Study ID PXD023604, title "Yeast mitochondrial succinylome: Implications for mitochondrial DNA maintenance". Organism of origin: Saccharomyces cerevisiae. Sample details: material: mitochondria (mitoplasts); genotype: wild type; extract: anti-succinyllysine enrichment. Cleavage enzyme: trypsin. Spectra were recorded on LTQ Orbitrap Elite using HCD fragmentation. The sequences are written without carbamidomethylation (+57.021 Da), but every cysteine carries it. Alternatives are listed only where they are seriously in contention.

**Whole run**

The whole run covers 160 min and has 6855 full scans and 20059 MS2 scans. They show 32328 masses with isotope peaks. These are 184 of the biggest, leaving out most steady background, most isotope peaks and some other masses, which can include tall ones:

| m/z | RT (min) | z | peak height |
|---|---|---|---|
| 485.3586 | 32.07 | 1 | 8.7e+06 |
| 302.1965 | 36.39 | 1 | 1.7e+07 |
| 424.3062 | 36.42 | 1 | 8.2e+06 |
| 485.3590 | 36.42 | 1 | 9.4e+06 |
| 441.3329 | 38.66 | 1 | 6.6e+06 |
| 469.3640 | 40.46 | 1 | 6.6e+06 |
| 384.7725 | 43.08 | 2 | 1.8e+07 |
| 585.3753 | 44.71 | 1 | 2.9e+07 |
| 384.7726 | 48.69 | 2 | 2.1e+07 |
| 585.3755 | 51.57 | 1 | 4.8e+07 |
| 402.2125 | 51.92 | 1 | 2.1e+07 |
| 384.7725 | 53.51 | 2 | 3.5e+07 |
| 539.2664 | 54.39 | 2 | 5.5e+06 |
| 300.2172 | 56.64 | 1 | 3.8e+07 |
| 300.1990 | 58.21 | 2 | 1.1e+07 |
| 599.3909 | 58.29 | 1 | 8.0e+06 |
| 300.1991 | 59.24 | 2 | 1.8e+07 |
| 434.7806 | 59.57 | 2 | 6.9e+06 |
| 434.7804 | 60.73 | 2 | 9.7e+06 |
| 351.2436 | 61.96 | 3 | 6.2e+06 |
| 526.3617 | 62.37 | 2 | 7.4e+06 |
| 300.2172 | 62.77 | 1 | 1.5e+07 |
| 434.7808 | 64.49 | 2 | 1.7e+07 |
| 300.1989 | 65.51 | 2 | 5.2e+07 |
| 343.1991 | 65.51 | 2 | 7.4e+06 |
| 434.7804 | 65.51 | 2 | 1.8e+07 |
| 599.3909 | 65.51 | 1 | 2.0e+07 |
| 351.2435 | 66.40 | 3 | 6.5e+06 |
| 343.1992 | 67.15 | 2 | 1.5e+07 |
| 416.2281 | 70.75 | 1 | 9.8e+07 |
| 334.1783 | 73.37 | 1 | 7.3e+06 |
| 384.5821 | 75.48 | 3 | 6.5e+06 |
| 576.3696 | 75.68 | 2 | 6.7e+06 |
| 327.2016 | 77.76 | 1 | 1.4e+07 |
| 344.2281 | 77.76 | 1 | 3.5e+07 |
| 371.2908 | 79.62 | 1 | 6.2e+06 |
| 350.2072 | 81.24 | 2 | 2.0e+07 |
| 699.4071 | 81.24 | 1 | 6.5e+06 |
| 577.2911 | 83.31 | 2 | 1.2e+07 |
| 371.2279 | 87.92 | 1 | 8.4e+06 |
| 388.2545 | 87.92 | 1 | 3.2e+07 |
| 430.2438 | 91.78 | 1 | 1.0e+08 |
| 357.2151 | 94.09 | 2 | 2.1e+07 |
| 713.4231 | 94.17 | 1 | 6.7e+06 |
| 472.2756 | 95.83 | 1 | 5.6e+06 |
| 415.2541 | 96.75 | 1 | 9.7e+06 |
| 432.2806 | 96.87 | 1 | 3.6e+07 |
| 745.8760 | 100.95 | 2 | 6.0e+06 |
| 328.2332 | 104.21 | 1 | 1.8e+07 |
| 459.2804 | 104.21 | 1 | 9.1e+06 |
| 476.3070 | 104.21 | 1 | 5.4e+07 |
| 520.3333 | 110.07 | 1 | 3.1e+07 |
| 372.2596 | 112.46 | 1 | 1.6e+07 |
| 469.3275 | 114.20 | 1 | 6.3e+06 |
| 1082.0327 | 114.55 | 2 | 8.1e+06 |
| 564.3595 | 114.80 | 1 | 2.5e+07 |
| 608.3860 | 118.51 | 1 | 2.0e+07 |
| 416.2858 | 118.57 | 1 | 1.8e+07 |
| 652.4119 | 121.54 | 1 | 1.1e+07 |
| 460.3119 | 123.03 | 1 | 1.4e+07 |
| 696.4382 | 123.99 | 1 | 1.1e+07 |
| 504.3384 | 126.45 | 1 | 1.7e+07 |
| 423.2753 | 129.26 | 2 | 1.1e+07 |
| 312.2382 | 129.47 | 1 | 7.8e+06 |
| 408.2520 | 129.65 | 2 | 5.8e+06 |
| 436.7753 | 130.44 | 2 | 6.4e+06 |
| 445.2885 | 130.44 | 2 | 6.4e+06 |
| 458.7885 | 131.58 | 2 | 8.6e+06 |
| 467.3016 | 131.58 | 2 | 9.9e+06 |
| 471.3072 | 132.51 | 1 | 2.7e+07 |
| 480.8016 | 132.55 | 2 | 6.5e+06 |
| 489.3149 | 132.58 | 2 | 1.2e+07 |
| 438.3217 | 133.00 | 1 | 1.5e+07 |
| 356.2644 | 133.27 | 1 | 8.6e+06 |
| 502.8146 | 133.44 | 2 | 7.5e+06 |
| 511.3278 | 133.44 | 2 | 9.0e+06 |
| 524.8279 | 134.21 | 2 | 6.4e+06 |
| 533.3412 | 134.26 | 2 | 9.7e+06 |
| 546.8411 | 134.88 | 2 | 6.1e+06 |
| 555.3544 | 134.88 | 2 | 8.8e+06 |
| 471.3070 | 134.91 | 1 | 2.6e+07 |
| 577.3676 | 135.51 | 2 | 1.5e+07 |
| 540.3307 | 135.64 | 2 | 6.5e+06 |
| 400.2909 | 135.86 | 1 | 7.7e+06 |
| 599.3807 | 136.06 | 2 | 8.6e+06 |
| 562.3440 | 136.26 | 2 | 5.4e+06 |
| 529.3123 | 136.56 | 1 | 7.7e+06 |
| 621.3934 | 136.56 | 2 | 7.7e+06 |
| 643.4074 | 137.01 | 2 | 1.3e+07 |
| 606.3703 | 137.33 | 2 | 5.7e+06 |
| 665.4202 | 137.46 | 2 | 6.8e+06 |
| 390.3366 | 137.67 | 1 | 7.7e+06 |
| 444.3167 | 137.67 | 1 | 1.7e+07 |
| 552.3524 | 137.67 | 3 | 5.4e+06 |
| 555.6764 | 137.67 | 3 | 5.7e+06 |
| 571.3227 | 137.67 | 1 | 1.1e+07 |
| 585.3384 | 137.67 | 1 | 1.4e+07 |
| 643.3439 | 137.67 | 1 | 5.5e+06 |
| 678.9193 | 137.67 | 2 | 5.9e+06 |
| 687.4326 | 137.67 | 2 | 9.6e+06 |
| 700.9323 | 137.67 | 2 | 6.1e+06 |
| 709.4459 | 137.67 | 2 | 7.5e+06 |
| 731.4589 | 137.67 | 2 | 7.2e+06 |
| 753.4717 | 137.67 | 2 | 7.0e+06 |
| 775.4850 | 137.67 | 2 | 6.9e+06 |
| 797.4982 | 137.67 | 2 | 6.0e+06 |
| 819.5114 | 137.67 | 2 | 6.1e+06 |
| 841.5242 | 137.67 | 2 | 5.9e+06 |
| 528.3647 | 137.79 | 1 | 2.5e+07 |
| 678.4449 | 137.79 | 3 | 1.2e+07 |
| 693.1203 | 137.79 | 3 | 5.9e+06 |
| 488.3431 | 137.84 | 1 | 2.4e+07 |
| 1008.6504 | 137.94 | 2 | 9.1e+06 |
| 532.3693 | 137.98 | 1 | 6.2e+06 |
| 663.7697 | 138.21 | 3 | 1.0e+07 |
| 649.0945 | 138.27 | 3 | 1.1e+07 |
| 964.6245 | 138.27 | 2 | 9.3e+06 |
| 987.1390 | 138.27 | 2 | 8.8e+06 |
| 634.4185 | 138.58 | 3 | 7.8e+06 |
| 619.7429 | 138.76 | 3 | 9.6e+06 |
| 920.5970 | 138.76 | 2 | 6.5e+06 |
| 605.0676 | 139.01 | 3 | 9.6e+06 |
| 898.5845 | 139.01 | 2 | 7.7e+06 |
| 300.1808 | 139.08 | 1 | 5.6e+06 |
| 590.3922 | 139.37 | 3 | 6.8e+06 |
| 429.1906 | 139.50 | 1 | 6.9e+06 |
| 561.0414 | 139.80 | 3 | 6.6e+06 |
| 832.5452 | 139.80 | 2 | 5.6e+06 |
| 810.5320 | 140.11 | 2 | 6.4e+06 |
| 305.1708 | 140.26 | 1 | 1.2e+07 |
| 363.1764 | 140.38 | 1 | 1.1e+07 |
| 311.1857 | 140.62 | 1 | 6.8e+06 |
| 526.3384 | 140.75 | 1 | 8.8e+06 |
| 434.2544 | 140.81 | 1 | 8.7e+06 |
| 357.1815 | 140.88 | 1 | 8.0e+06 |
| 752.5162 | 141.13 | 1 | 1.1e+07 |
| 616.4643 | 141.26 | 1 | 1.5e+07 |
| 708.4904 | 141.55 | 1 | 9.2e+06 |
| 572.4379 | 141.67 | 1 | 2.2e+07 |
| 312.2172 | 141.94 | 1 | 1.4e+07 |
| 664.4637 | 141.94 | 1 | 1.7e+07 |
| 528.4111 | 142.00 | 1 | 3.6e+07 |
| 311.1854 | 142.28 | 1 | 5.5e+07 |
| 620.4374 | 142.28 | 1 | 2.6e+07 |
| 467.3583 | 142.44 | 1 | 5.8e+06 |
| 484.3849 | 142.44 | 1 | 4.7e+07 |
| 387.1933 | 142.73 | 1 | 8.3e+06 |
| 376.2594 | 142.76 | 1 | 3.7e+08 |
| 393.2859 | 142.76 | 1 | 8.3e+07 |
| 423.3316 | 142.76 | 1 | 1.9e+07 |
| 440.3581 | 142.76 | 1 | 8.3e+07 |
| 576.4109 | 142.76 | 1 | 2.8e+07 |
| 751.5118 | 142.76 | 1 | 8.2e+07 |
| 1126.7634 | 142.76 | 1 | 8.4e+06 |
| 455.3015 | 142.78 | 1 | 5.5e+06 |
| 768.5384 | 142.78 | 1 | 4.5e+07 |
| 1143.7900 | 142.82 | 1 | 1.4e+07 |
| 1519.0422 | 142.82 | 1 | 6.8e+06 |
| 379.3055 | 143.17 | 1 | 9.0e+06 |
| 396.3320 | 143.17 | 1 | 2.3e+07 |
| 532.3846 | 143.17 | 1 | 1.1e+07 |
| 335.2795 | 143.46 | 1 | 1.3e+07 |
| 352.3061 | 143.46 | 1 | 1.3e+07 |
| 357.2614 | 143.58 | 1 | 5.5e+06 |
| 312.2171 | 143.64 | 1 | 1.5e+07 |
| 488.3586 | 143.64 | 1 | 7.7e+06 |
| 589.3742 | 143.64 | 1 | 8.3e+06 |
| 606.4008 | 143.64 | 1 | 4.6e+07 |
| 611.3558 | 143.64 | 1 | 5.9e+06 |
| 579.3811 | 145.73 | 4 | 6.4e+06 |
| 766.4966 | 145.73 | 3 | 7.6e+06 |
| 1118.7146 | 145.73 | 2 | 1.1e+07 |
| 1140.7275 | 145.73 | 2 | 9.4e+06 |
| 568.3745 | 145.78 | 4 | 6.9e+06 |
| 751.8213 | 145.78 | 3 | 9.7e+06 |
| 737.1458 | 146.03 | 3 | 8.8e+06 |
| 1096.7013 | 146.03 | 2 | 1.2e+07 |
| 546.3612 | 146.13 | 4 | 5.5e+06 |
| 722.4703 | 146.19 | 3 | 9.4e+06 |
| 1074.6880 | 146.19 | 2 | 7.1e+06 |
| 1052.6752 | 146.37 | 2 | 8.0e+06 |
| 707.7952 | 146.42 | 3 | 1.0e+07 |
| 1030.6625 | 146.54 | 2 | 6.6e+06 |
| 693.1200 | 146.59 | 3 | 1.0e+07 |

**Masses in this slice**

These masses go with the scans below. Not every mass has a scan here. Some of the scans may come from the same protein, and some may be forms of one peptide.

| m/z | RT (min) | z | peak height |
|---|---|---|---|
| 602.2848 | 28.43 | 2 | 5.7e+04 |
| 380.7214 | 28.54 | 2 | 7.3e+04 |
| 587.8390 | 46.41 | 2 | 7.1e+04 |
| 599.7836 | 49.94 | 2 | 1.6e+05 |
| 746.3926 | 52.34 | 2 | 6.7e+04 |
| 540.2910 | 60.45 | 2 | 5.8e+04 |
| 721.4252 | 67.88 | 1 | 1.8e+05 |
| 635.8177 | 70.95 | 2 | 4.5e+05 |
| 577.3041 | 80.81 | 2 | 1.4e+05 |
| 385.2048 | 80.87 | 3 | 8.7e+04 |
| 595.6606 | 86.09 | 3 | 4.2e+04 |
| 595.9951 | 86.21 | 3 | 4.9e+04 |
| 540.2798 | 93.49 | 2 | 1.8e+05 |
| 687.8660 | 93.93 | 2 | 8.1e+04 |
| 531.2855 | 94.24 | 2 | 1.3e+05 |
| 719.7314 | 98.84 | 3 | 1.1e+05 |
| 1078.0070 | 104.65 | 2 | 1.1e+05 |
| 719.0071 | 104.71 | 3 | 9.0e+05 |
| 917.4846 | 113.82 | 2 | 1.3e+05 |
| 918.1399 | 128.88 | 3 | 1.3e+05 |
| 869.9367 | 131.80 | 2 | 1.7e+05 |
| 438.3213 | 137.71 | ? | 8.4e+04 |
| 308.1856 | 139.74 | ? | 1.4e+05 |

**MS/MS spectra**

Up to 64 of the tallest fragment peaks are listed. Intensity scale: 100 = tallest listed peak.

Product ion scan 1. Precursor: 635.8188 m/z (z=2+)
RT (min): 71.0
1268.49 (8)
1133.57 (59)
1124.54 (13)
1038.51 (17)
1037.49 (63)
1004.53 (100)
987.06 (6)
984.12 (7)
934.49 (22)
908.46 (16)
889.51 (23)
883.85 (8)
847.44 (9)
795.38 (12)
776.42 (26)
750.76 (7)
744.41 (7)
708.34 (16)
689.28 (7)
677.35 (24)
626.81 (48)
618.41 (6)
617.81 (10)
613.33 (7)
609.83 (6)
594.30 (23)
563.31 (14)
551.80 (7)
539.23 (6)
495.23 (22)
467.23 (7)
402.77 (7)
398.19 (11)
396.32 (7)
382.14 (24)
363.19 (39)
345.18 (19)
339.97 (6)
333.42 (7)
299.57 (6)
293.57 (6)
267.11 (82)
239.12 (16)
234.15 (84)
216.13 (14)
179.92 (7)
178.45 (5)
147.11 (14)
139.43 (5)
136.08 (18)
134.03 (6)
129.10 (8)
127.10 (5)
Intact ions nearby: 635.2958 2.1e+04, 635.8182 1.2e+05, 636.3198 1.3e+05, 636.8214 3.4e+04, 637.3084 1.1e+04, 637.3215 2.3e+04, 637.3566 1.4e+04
Top hit: HEDLVNSIESK, 0.99
Marked peaks: {"y1-H2O": 129.10, "y1": 147.11, "y2-H2O": 216.13, "y2": 234.15, "a2": 239.12, "b2": 267.11, "y3-H2O": 345.18, "y3": 363.19, "b3": 382.14, "b7 2+": 398.19, "a4": 467.23, "b4": 495.23, "y5": 563.31, "b5": 594.30, "parent-H2O 2+": 626.81, "y6": 677.35, "b6": 708.34, "y7": 776.42, "b7": 795.38, "y8": 889.51, "b8": 908.46, "y9": 1004.53, "b9": 1037.49, "b10": 1124.54, "y10": 1133.57}

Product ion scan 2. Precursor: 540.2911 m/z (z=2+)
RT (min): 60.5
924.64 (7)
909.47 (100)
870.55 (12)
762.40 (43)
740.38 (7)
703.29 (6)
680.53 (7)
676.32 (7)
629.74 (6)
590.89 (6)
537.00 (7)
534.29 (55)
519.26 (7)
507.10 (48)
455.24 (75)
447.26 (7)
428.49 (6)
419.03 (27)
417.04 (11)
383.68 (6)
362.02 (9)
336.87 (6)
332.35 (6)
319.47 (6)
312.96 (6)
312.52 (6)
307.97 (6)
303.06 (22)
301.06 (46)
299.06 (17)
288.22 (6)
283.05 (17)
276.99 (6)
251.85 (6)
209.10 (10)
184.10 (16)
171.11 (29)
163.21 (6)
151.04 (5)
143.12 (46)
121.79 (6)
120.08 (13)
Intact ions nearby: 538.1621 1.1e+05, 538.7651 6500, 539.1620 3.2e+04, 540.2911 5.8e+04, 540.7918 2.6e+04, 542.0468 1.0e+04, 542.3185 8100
Top hit: AVFK(succ)SAAASK, 0.90
Marked peaks: {"imm. F": 120.08, "a2": 143.12, "b2": 171.11, "y5": 447.26, "y8 2+": 455.24, "y6": 534.29, "y7": 762.40, "y8": 909.47}

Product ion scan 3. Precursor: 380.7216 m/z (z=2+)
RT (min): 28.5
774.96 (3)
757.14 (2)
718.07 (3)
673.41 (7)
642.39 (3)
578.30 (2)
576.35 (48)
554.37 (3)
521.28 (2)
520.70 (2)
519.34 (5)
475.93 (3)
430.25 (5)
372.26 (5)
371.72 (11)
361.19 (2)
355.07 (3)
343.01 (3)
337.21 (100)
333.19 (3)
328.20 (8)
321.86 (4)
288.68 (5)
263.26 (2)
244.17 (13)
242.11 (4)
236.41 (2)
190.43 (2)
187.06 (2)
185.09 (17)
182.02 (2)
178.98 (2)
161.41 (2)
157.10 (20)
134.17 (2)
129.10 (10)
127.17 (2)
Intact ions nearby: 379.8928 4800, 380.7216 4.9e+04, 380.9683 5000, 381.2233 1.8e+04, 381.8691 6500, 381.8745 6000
Top hit: SPGFKPK, 0.99
Marked peaks: {"y1-H2O": 129.10, "a2": 157.10, "b2": 185.09, "b3": 242.11, "y2": 244.17, "y5 2+": 288.68, "internal-GFK": 333.19, "y6 2+": 337.21, "parent-H2O 2+": 371.72, "y3": 372.26, "internal-PGFK": 430.25, "y4": 519.34, "y5": 576.35, "y6": 673.41}

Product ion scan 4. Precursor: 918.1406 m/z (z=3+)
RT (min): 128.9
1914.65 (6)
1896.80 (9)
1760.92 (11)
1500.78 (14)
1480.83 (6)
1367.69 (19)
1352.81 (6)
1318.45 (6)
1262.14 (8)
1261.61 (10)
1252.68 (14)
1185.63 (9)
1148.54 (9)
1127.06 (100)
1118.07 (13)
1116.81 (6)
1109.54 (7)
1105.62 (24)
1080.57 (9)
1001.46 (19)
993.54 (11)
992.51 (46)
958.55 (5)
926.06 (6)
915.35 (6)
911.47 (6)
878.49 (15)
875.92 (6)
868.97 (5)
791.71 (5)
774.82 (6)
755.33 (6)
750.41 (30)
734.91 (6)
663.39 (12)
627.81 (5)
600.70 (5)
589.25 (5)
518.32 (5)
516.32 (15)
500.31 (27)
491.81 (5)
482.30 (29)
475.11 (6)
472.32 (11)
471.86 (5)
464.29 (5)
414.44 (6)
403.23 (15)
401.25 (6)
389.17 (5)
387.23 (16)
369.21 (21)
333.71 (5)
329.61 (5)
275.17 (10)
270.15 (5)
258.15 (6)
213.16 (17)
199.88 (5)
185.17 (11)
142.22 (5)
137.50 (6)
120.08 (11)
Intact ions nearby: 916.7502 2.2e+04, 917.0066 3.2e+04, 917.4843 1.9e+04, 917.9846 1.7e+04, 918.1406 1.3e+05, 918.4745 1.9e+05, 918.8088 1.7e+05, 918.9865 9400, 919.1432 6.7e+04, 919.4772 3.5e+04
Top hit: IVSSLPGSTDK(succ)SLDFLNQSFIQQK, 0.90
Marked peaks: {"imm. F": 120.08, "a2": 185.17, "b2": 213.16, "y2-NH3": 258.15, "y2": 275.17, "b4-H2O": 369.21, "b4": 387.23, "y3": 403.23, "a5": 472.32, "b5-H2O": 482.30, "b5": 500.31, "y4": 516.32, "b12-H2O 2+": 627.81, "y5": 663.39, "y6": 750.41, "y7": 878.49, "y8": 992.51, "y9": 1105.62, "y19-H2O 2+": 1118.07, "y19 2+": 1127.06, "y10": 1252.68, "y22-H2O 2+": 1261.61, "y22-NH3 2+": 1262.14, "y11": 1367.69, "b14": 1500.78, "b16": 1760.92}

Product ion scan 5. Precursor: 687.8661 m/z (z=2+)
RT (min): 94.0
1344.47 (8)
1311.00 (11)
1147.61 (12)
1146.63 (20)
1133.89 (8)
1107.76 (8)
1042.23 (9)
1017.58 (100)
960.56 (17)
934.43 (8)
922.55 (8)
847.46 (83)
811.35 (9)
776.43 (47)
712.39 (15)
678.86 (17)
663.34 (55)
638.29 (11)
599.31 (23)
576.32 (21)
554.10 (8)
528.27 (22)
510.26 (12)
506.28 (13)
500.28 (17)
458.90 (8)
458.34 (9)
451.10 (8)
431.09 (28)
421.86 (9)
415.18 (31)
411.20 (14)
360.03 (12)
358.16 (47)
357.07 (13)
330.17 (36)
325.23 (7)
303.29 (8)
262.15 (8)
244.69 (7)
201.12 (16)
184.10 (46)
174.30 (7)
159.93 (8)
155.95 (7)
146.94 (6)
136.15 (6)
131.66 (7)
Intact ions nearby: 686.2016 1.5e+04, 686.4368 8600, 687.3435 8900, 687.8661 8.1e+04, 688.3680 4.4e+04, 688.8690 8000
Top hit: K(succ)EGLALSSNISR, 0.90
Marked peaks: {"a1": 201.12, "y2": 262.15, "a2": 330.17, "b2": 358.16, "b3": 415.18, "y10-H2O 2+": 500.28, "b4-H2O": 510.26, "b4": 528.27, "y5": 576.32, "b5": 599.31, "y6": 663.34, "parent-H2O 2+": 678.86, "b6": 712.39, "y7": 776.43, "y8": 847.46, "y9": 960.56, "y10": 1017.58, "y11": 1146.63}

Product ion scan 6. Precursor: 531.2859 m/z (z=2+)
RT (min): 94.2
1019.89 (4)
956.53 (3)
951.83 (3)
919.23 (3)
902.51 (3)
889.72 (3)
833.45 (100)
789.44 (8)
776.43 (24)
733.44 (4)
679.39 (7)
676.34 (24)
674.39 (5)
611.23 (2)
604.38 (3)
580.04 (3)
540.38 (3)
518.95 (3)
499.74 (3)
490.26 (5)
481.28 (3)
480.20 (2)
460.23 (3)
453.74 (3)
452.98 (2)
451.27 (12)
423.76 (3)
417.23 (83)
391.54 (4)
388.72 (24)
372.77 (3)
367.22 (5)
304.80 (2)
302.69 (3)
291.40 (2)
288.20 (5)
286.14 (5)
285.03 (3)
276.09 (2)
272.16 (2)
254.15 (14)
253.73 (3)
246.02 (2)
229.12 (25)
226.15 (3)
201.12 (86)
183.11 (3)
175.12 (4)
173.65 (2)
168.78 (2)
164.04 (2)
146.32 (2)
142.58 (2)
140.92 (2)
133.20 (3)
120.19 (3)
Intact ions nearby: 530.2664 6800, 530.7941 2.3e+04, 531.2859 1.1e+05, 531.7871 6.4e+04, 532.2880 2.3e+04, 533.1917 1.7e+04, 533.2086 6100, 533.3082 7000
Top hit: DIGPK(succ)YIR, 0.99
Marked peaks: {"y1": 175.12, "a2": 201.12, "b2": 229.12, "b3": 286.14, "y2": 288.20, "y5 2+": 388.72, "y6 2+": 417.23, "y3": 451.27, "y5": 776.43, "y6": 833.45}

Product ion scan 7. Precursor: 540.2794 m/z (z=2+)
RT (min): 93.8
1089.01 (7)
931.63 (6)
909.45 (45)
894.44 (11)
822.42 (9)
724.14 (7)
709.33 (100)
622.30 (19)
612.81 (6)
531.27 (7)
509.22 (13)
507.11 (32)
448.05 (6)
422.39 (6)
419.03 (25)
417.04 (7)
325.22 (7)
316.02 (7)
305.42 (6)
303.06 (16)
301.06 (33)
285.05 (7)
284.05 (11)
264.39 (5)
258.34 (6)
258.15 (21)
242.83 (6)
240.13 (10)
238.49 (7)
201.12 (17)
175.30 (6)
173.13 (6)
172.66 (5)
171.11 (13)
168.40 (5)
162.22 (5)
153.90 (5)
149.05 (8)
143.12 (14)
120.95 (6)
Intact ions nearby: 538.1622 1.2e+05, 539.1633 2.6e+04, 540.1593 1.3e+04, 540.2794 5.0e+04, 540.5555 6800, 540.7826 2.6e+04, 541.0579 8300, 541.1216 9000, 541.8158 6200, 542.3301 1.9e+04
Top hit: GLSISLCSSR, 0.99
Marked peaks: {"a2": 143.12, "b2": 171.11, "internal-LS-CO": 173.13, "internal-LS": 201.12, "b3-H2O": 240.13, "b3": 258.15, "y4": 509.22, "parent-H2O 2+": 531.27, "y5": 622.30, "y6": 709.33, "y7": 822.42, "y8": 909.45}

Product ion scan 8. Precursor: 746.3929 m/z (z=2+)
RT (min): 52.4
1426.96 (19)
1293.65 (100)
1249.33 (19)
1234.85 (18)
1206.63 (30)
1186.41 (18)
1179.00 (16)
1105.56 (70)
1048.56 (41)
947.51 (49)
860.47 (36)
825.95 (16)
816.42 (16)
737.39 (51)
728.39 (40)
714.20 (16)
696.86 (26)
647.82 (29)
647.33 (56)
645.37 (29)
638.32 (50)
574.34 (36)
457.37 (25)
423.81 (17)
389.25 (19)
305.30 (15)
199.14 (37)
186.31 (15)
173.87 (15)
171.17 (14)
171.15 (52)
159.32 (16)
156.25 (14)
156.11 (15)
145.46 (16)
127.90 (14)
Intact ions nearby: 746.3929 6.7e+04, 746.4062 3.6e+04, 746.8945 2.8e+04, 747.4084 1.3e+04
Top hit: unknown

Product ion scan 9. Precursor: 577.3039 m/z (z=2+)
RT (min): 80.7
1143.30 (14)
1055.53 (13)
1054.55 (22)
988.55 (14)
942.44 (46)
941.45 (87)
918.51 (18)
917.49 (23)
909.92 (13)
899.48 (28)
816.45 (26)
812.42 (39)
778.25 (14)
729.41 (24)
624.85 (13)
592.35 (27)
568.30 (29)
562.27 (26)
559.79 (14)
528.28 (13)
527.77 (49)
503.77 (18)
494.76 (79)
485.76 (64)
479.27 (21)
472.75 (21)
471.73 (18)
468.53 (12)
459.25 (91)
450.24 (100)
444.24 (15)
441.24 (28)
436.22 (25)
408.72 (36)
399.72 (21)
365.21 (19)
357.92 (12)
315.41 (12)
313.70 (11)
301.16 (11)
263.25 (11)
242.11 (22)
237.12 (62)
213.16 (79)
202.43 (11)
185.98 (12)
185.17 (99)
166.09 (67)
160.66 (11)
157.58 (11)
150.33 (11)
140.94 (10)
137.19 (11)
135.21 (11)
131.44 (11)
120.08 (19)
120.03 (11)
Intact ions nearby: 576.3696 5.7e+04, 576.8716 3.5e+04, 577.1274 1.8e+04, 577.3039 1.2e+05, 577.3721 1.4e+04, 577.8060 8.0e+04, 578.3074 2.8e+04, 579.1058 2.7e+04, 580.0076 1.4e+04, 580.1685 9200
Top hit: VLEHLHSTAF, 0.99
Marked peaks: {"imm. F": 120.08, "y1": 166.09, "a2": 185.17, "b2": 213.16, "y2": 237.12, "b6 2+": 365.21, "b7-H2O 2+": 399.72, "b7 2+": 408.72, "b8-H2O 2+": 450.24, "b8 2+": 459.25, "b4": 479.27, "b9-H2O 2+": 485.76, "b9 2+": 494.76, "y9 2+": 527.77, "y5": 562.27, "parent-H2O 2+": 568.30, "b5": 592.35, "b6": 729.41, "y7": 812.42, "b7": 816.45, "b8-H2O": 899.48, "b8": 917.49, "y8": 941.45, "b9": 988.55, "y9": 1054.55}

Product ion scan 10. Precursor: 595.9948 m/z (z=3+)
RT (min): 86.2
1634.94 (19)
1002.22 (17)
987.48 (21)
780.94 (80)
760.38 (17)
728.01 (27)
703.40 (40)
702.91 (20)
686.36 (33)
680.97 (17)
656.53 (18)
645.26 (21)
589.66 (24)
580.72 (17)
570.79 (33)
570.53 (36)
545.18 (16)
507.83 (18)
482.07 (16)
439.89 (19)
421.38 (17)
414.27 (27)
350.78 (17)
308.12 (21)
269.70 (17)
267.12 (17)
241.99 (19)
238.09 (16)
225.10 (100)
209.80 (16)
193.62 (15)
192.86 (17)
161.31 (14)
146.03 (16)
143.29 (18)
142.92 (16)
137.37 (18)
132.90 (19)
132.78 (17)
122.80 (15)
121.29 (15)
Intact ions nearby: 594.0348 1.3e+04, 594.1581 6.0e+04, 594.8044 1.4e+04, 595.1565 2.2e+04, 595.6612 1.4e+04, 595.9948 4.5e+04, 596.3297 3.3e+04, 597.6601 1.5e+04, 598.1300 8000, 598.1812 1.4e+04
Top hit: no confident match

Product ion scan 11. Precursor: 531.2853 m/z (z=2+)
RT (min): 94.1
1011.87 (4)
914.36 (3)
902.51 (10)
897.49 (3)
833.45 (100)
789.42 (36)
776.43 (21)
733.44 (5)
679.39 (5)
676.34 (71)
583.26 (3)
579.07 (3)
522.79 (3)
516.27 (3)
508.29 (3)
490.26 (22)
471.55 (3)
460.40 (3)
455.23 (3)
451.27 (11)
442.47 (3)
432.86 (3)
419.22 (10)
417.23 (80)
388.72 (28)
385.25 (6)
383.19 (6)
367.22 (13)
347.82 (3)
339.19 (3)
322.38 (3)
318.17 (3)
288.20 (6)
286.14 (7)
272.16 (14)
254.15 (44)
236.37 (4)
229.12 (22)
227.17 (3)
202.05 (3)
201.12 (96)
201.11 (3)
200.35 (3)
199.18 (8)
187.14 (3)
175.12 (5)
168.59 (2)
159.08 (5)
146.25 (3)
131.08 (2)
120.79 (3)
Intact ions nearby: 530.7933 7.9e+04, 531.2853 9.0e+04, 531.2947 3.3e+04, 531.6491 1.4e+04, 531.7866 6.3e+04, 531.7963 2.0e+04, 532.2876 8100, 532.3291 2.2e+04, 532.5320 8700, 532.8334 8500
Same precursor as scan 6 and at about the same time. Recurring here: scan 6's b3, y1, y2, y3, y5, y5 2+, y6 and y6 2+.
Top hit: DIGPK(succ)YIR, 0.99
Marked peaks: {"y1": 175.12, "a2": 201.12, "b2": 229.12, "b3": 286.14, "y2": 288.20, "b4": 383.19, "y5 2+": 388.72, "y6 2+": 417.23, "y3": 451.27, "y5": 776.43, "y6": 833.45}

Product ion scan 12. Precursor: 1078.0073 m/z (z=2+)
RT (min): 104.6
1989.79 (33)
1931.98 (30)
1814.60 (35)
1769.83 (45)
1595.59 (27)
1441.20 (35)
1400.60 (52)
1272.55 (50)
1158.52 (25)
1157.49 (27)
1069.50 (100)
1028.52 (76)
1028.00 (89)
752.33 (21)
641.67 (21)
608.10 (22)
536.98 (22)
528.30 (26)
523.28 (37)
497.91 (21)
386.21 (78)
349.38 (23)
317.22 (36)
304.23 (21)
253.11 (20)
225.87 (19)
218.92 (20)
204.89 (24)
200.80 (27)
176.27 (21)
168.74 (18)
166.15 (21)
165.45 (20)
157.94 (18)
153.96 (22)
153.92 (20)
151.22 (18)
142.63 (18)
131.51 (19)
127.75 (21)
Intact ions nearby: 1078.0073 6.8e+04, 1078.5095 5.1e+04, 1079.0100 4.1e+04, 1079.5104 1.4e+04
Top hit: SVLK(succ)QVQDFEENDHPNR, 0.90
Marked peaks: {"y3": 386.21, "y4": 523.28, "b4": 528.30, "y6": 752.33, "parent-NH3 2+": 1069.50, "y9": 1157.49, "y11": 1400.60}

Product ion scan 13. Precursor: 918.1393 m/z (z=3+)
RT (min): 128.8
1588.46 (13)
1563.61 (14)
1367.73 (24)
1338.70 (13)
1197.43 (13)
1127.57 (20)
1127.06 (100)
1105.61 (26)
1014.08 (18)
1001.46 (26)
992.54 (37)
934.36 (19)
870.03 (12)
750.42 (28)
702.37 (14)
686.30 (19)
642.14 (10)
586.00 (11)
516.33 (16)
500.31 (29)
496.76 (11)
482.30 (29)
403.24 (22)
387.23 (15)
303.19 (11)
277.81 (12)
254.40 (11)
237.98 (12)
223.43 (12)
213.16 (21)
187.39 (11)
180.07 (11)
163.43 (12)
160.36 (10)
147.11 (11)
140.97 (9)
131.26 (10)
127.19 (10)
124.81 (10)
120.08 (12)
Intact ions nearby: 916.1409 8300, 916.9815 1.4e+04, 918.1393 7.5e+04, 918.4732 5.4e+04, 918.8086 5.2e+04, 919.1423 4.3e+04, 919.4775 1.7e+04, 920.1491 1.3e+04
Top hit: IVSSLPGSTDK(succ)SLDFLNQSFIQQK, 0.40
Marked peaks: {"imm. F": 120.08, "y1": 147.11, "b2": 213.16, "b4": 387.23, "y3": 403.24, "b5-H2O": 482.30, "y8 2+": 496.76, "b5": 500.31, "internal-PGSTDK(succ)": 686.30, "y6": 750.42, "y9": 1105.61, "y19 2+": 1127.06}

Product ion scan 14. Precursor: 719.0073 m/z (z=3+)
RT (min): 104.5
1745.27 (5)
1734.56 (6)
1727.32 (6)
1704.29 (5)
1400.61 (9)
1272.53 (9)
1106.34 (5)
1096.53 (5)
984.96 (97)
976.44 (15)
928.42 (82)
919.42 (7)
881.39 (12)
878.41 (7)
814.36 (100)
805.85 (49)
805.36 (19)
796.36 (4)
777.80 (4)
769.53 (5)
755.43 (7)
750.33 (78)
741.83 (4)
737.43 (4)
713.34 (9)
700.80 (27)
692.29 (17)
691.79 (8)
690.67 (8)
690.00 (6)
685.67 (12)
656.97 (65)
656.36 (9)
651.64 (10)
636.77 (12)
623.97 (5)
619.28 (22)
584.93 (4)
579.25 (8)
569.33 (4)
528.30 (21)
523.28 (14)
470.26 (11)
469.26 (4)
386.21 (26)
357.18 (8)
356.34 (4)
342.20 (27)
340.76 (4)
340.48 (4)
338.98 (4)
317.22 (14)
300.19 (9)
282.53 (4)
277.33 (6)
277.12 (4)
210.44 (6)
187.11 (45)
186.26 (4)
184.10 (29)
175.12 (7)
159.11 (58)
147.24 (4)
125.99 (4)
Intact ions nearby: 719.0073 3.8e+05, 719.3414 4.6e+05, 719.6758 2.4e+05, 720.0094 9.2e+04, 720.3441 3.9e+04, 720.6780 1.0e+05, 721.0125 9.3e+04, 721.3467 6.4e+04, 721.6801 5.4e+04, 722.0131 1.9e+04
Same neutral mass as scan 12, in a different charge state and at about the same time. Shared peaks include scan 12's b4, y3 and y4.
Top hit: SVLK(succ)QVQDFEENDHPNR, 0.99
Marked peaks: {"a2": 159.11, "y1": 175.12, "b2": 187.11, "internal-FE": 277.12, "b3": 300.19, "internal-LK(succ)": 342.20, "internal-K(succ)Q": 357.18, "y3": 386.21, "internal-LK(succ)Q": 470.26, "y4": 523.28, "b4": 528.30, "internal-VLK(succ)Q": 569.33, "y9 2+": 579.25, "y14 3+": 619.28, "y10 2+": 636.77, "b5": 656.36, "y15 3+": 656.97, "y16 3+": 690.00, "y11-H2O 2+": 691.79, "y11-NH3 2+": 692.29, "y11 2+": 700.80, "parent-NH3 3+": 713.34, "b6-H2O": 737.43, "y12 2+": 750.33, "b6": 755.43, "y13-H2O 2+": 805.36, "y13-NH3 2+": 805.85, "y13 2+": 814.36, "y7": 881.39, "y14-H2O 2+": 919.42, "y14 2+": 928.42, "y15-NH3 2+": 976.44, "y15 2+": 984.96, "y10": 1272.53}

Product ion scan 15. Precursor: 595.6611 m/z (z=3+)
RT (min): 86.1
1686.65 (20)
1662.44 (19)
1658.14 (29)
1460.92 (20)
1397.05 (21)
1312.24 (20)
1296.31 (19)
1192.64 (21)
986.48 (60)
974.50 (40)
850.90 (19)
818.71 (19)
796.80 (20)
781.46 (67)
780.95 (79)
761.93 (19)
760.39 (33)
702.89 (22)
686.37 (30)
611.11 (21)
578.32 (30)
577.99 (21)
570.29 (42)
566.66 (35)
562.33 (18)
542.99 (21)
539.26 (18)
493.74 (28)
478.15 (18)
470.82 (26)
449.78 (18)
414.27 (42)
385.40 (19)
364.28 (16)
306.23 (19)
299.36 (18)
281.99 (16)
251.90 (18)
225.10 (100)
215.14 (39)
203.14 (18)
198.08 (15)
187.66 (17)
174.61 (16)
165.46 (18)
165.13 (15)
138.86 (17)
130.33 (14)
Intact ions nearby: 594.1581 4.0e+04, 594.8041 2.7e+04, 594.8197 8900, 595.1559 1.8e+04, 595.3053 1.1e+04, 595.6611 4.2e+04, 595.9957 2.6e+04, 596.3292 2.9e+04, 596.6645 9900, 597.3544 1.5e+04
Top hit: not identified

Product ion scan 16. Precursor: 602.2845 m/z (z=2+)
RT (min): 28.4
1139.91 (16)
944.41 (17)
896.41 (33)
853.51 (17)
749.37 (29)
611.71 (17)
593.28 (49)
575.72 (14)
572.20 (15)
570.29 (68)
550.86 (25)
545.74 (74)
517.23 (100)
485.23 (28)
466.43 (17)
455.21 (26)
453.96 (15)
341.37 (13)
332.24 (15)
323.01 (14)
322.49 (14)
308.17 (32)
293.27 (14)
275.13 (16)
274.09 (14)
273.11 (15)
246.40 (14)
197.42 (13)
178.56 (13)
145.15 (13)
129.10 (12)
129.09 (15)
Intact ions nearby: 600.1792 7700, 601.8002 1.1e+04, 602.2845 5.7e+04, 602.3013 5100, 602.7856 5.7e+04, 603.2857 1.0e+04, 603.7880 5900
Top hit: IGHM(ox)GVTACNK, 0.90
Marked peaks: {"b3": 308.17, "b4": 455.21, "y9-CH4SO 2+": 485.23, "y9 2+": 517.23, "y10 2+": 545.74, "parent-CH4SO 2+": 570.29, "parent-H2O 2+": 593.28, "y7": 749.37, "y8": 896.41}

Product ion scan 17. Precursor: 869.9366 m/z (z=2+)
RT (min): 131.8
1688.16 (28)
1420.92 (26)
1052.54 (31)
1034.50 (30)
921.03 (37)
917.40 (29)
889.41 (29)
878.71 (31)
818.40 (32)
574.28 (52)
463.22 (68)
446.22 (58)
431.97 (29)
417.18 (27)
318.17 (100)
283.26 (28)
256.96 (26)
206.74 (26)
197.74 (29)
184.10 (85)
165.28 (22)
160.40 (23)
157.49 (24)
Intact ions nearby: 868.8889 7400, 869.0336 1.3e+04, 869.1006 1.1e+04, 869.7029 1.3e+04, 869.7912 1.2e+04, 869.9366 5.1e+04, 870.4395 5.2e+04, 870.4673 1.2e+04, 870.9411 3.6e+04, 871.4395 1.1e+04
Top hit: SLDFLNQSFIQQK(succ)A, 0.40
Marked peaks: {"y2": 318.17, "y3": 446.22, "b4": 463.22, "y4": 574.28, "b7": 818.40, "b9-H2O": 1034.50}

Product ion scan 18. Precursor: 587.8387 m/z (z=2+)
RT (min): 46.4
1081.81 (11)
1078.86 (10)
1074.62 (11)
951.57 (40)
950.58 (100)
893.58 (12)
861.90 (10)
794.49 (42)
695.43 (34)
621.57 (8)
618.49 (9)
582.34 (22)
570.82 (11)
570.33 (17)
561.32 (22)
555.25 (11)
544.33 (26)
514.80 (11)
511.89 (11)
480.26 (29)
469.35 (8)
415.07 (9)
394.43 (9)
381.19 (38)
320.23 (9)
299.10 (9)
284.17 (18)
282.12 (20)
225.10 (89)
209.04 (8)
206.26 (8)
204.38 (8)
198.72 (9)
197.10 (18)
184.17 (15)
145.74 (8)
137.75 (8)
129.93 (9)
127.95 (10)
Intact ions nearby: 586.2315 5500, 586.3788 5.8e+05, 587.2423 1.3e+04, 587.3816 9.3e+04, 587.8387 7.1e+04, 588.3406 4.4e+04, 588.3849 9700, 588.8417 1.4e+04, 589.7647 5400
Top hit: SHGVVIAGGIHK, 0.99
Marked peaks: {"a2": 197.10, "b2": 225.10, "b3": 282.12, "y2": 284.17, "b4": 381.19, "b5": 480.26, "b11 2+": 514.80, "y11 2+": 544.33, "y6": 582.34, "y7": 695.43, "y8": 794.49, "y9": 893.58, "y10": 950.58}

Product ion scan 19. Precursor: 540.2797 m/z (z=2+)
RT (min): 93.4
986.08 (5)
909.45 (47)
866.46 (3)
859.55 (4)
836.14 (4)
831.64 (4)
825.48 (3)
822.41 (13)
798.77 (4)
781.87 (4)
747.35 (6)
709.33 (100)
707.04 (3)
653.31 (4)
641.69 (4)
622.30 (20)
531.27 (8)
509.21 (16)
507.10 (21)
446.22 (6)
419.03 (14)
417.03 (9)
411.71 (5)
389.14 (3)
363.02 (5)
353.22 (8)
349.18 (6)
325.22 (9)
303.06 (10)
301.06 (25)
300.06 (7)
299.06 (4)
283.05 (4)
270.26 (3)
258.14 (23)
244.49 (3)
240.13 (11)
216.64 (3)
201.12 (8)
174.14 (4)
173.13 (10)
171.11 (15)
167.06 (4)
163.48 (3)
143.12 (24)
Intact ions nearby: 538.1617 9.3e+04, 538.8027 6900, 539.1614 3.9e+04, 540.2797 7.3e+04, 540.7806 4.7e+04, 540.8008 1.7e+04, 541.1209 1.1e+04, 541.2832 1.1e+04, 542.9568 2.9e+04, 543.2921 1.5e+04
The same precursor as scan 7 and at about the same time. Shared peaks include that scan's b2, b3, y4, y5, y6, y7 and y8.
Top hit: GLSISLCSSR, 0.99
Marked peaks: {"a2": 143.12, "b2": 171.11, "internal-LS-CO": 173.13, "internal-LS": 201.12, "b3-H2O": 240.13, "b3": 258.14, "y3": 349.18, "b4-H2O": 353.22, "y7 2+": 411.71, "y8-H2O 2+": 446.22, "y4": 509.21, "parent-H2O 2+": 531.27, "y5": 622.30, "y6": 709.33, "y7": 822.41, "y8": 909.45}

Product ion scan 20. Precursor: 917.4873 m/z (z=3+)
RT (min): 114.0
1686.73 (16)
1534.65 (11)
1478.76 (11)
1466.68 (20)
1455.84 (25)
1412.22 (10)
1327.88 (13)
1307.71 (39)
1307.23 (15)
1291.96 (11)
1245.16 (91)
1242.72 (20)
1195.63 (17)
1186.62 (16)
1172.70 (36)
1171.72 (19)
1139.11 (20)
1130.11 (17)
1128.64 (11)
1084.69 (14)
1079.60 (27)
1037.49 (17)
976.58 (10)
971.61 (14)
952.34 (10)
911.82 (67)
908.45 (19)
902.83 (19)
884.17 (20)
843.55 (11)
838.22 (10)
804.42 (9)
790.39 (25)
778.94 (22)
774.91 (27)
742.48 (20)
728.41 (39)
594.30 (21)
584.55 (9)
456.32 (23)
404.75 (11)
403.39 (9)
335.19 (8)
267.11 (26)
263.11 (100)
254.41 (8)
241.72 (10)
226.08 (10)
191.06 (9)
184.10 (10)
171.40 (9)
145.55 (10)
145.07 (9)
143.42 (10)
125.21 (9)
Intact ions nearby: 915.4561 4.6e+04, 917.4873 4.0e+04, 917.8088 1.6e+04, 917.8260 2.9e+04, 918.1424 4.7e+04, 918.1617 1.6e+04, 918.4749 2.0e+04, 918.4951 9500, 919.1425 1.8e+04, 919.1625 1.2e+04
Compared with scan 1, the neutral mass is about 1479.82 Da heavier. The peaks in common include that scan's b2, b5, b8 and b9.
Top hit: HEDLVNSIESK(succ)NLSLQTGTKPVLK, 0.90
Marked peaks: {"b2": 267.11, "y4": 456.32, "b5": 594.30, "y7": 742.48, "b13 2+": 790.39, "y8": 843.55, "b8": 908.45, "parent-NH3 3+": 911.82, "y9": 971.61, "b9": 1037.49, "y10": 1084.69, "y20 2+": 1128.64, "y11": 1171.72, "y23 2+": 1307.23, "b12": 1466.68}

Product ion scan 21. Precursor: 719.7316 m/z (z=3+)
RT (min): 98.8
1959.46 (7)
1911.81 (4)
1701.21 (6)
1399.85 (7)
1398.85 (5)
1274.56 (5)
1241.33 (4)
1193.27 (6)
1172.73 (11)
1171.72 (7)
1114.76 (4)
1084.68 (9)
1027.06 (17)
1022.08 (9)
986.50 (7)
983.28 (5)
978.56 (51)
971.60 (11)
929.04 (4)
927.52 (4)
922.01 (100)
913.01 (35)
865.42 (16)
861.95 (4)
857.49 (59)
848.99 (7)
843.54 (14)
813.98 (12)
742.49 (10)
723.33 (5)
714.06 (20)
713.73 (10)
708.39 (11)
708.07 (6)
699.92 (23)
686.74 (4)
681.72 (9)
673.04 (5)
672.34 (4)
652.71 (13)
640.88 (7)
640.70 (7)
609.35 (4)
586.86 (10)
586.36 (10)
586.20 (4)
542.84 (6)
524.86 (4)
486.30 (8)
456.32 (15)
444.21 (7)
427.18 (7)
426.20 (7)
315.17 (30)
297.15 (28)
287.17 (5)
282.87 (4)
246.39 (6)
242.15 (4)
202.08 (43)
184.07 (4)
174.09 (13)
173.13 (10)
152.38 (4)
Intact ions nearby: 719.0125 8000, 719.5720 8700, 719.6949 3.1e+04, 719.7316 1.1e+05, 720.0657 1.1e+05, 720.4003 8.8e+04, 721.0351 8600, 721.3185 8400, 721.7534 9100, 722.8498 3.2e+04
Compared with scan 20, this peptide measures about 593.27 Da lighter. Shared peaks include that scan's y4, y7, y8, y9, y10 and y11.
Top hit: NSIESK(succ)NLSLQTGTKPVLK, 0.90
Marked peaks: {"a2": 174.09, "b2-H2O": 184.07, "b2": 202.08, "internal-LQ": 242.15, "a3": 287.17, "b3-H2O": 297.15, "b3": 315.17, "b4-H2O": 426.20, "b4-NH3": 427.18, "b4": 444.21, "y4": 456.32, "y9 2+": 486.30, "y10 2+": 542.84, "y11 2+": 586.36, "y11 2+ iso1": 586.86, "y17 3+": 652.71, "y18 3+": 681.72, "y13 2+": 699.92, "parent-H2O 3+": 713.73, "parent-NH3 3+": 714.06, "y7": 742.49, "y14 2+": 813.98, "y8": 843.54, "y15-NH3 2+": 848.99, "y15 2+": 857.49, "y16-H2O 2+": 913.01, "y16 2+": 922.01, "y9": 971.60, "y17 2+": 978.56, "b8": 986.50, "y18 2+": 1022.08, "y10": 1084.68, "y11": 1171.72, "y11 iso1": 1172.73, "y13": 1398.85, "y13 iso1": 1399.85}

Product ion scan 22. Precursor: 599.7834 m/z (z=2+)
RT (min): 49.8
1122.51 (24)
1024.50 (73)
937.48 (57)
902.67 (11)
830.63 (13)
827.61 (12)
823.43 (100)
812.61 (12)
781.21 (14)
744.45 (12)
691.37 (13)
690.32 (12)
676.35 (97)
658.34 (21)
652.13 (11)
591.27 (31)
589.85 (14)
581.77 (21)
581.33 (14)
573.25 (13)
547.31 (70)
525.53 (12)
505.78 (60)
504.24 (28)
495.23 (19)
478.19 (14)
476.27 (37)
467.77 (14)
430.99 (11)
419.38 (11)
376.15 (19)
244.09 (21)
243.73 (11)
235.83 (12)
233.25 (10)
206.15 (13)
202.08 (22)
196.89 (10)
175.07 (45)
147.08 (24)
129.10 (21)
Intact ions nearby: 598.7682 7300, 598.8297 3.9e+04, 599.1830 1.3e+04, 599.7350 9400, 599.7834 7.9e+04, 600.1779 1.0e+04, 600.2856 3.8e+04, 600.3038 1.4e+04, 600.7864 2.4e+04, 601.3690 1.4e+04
Top hit: SSSNFEATK(succ)K, 0.60; alternatively SSSNFEATKK(succ), 0.25
These differ only in where the modification sits.
Marked peaks (first sequence): {"y1-H2O": 129.10, "a2": 147.08, "b2": 175.07, "internal-SN": 202.08, "b3-H2O": 244.09, "b4": 376.15, "y3": 476.27, "internal-SNFE": 478.19, "y8-NH3 2+": 504.24, "y4": 547.31, "parent-NH3 2+": 591.27, "y5-H2O": 658.34, "y5": 676.35, "y6": 823.43, "y8": 1024.50}

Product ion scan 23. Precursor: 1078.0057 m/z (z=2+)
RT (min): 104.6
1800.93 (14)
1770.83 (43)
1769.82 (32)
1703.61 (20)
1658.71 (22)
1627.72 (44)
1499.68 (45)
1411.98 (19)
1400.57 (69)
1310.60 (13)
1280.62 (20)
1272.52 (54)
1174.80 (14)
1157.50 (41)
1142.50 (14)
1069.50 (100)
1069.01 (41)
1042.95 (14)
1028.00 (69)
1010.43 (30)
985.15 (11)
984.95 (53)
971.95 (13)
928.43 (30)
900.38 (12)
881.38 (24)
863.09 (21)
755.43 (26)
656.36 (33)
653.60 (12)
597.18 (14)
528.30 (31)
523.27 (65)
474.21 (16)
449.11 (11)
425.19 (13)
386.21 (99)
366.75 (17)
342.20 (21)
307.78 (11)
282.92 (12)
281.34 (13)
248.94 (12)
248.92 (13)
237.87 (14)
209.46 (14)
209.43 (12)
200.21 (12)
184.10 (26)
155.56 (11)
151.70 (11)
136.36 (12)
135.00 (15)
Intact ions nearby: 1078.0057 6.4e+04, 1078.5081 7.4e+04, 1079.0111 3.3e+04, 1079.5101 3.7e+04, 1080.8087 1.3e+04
Same precursor as scan 12 and at about the same time. Recurring here: scan 12's b4, y3, y4, y9 and y11.
Top hit: SVLK(succ)QVQDFEENDHPNR, 0.99
Marked peaks: {"internal-LK(succ)": 342.20, "y3": 386.21, "y4": 523.27, "b4": 528.30, "b5": 656.36, "b6": 755.43, "y7": 881.38, "y14 2+": 928.43, "y15 2+": 984.95, "y8": 1010.43, "parent-H2O 2+": 1069.01, "parent-NH3 2+": 1069.50, "y9": 1157.50, "y10": 1272.52, "y11": 1400.57, "y12": 1499.68, "y13": 1627.72, "b14": 1769.82, "b14 iso1": 1770.83}

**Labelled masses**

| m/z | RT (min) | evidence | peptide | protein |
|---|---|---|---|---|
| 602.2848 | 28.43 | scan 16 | IGHM(ox)GVTACNK | AGX1 |
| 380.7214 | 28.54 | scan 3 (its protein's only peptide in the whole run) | SPGFKPK | MRPL7 (rests on one peptide) |
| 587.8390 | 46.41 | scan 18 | SHGVVIAGGIHK | AGX1 |
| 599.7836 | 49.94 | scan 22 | SSSNFEATK(succ)K (site uncertain) | COR1 |
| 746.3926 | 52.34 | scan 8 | unassigned | - |
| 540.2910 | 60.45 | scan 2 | AVFK(succ)SAAASK | AGX1 |
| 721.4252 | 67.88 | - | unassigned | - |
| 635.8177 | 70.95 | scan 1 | HEDLVNSIESK | COR1 |
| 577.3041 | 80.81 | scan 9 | VLEHLHSTAF | COR1 |
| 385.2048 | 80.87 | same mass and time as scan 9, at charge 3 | VLEHLHSTAF | COR1 |
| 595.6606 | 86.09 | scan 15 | unassigned | - |
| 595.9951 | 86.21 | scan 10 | unassigned | - |
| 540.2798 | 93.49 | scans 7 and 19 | GLSISLCSSR | AGX1 |
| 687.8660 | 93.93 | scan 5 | K(succ)EGLALSSNISR | COR1 |
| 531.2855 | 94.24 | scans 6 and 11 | DIGPK(succ)YIR | AGX1 |
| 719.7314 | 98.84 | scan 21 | NSIESK(succ)NLSLQTGTKPVLK | COR1 |
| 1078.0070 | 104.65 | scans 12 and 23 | SVLK(succ)QVQDFEENDHPNR | COR1 |
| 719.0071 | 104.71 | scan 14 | SVLK(succ)QVQDFEENDHPNR | COR1 |
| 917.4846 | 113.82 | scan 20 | HEDLVNSIESK(succ)NLSLQTGTKPVLK | COR1 |
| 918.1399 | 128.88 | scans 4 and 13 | IVSSLPGSTDK(succ)SLDFLNQSFIQQK | COR1 |
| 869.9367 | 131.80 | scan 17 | SLDFLNQSFIQQK(succ)A (only a guess) | COR1, if the peptide is right |
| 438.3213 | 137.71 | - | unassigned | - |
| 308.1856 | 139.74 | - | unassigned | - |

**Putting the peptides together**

- Scans 1, 4, 5, 9, 12, 14, 20, 21, 22 and 23: 8 peptides of Cytochrome b-c1 complex subunit 1, mitochondrial (COR1, P07256). These scans cover residues 88-99, 105-128, 133-169 and 216-239 of its 457 residues. Scans 13 and 17 may belong here too.
- Scans 2, 6, 7, 11, 16, 18 and 19: 5 peptides of Alanine--glyoxylate aminotransferase 1 (AGX1, P43567). These scans cover residues 49-58, 208-217 and 335-365 of its 385 residues.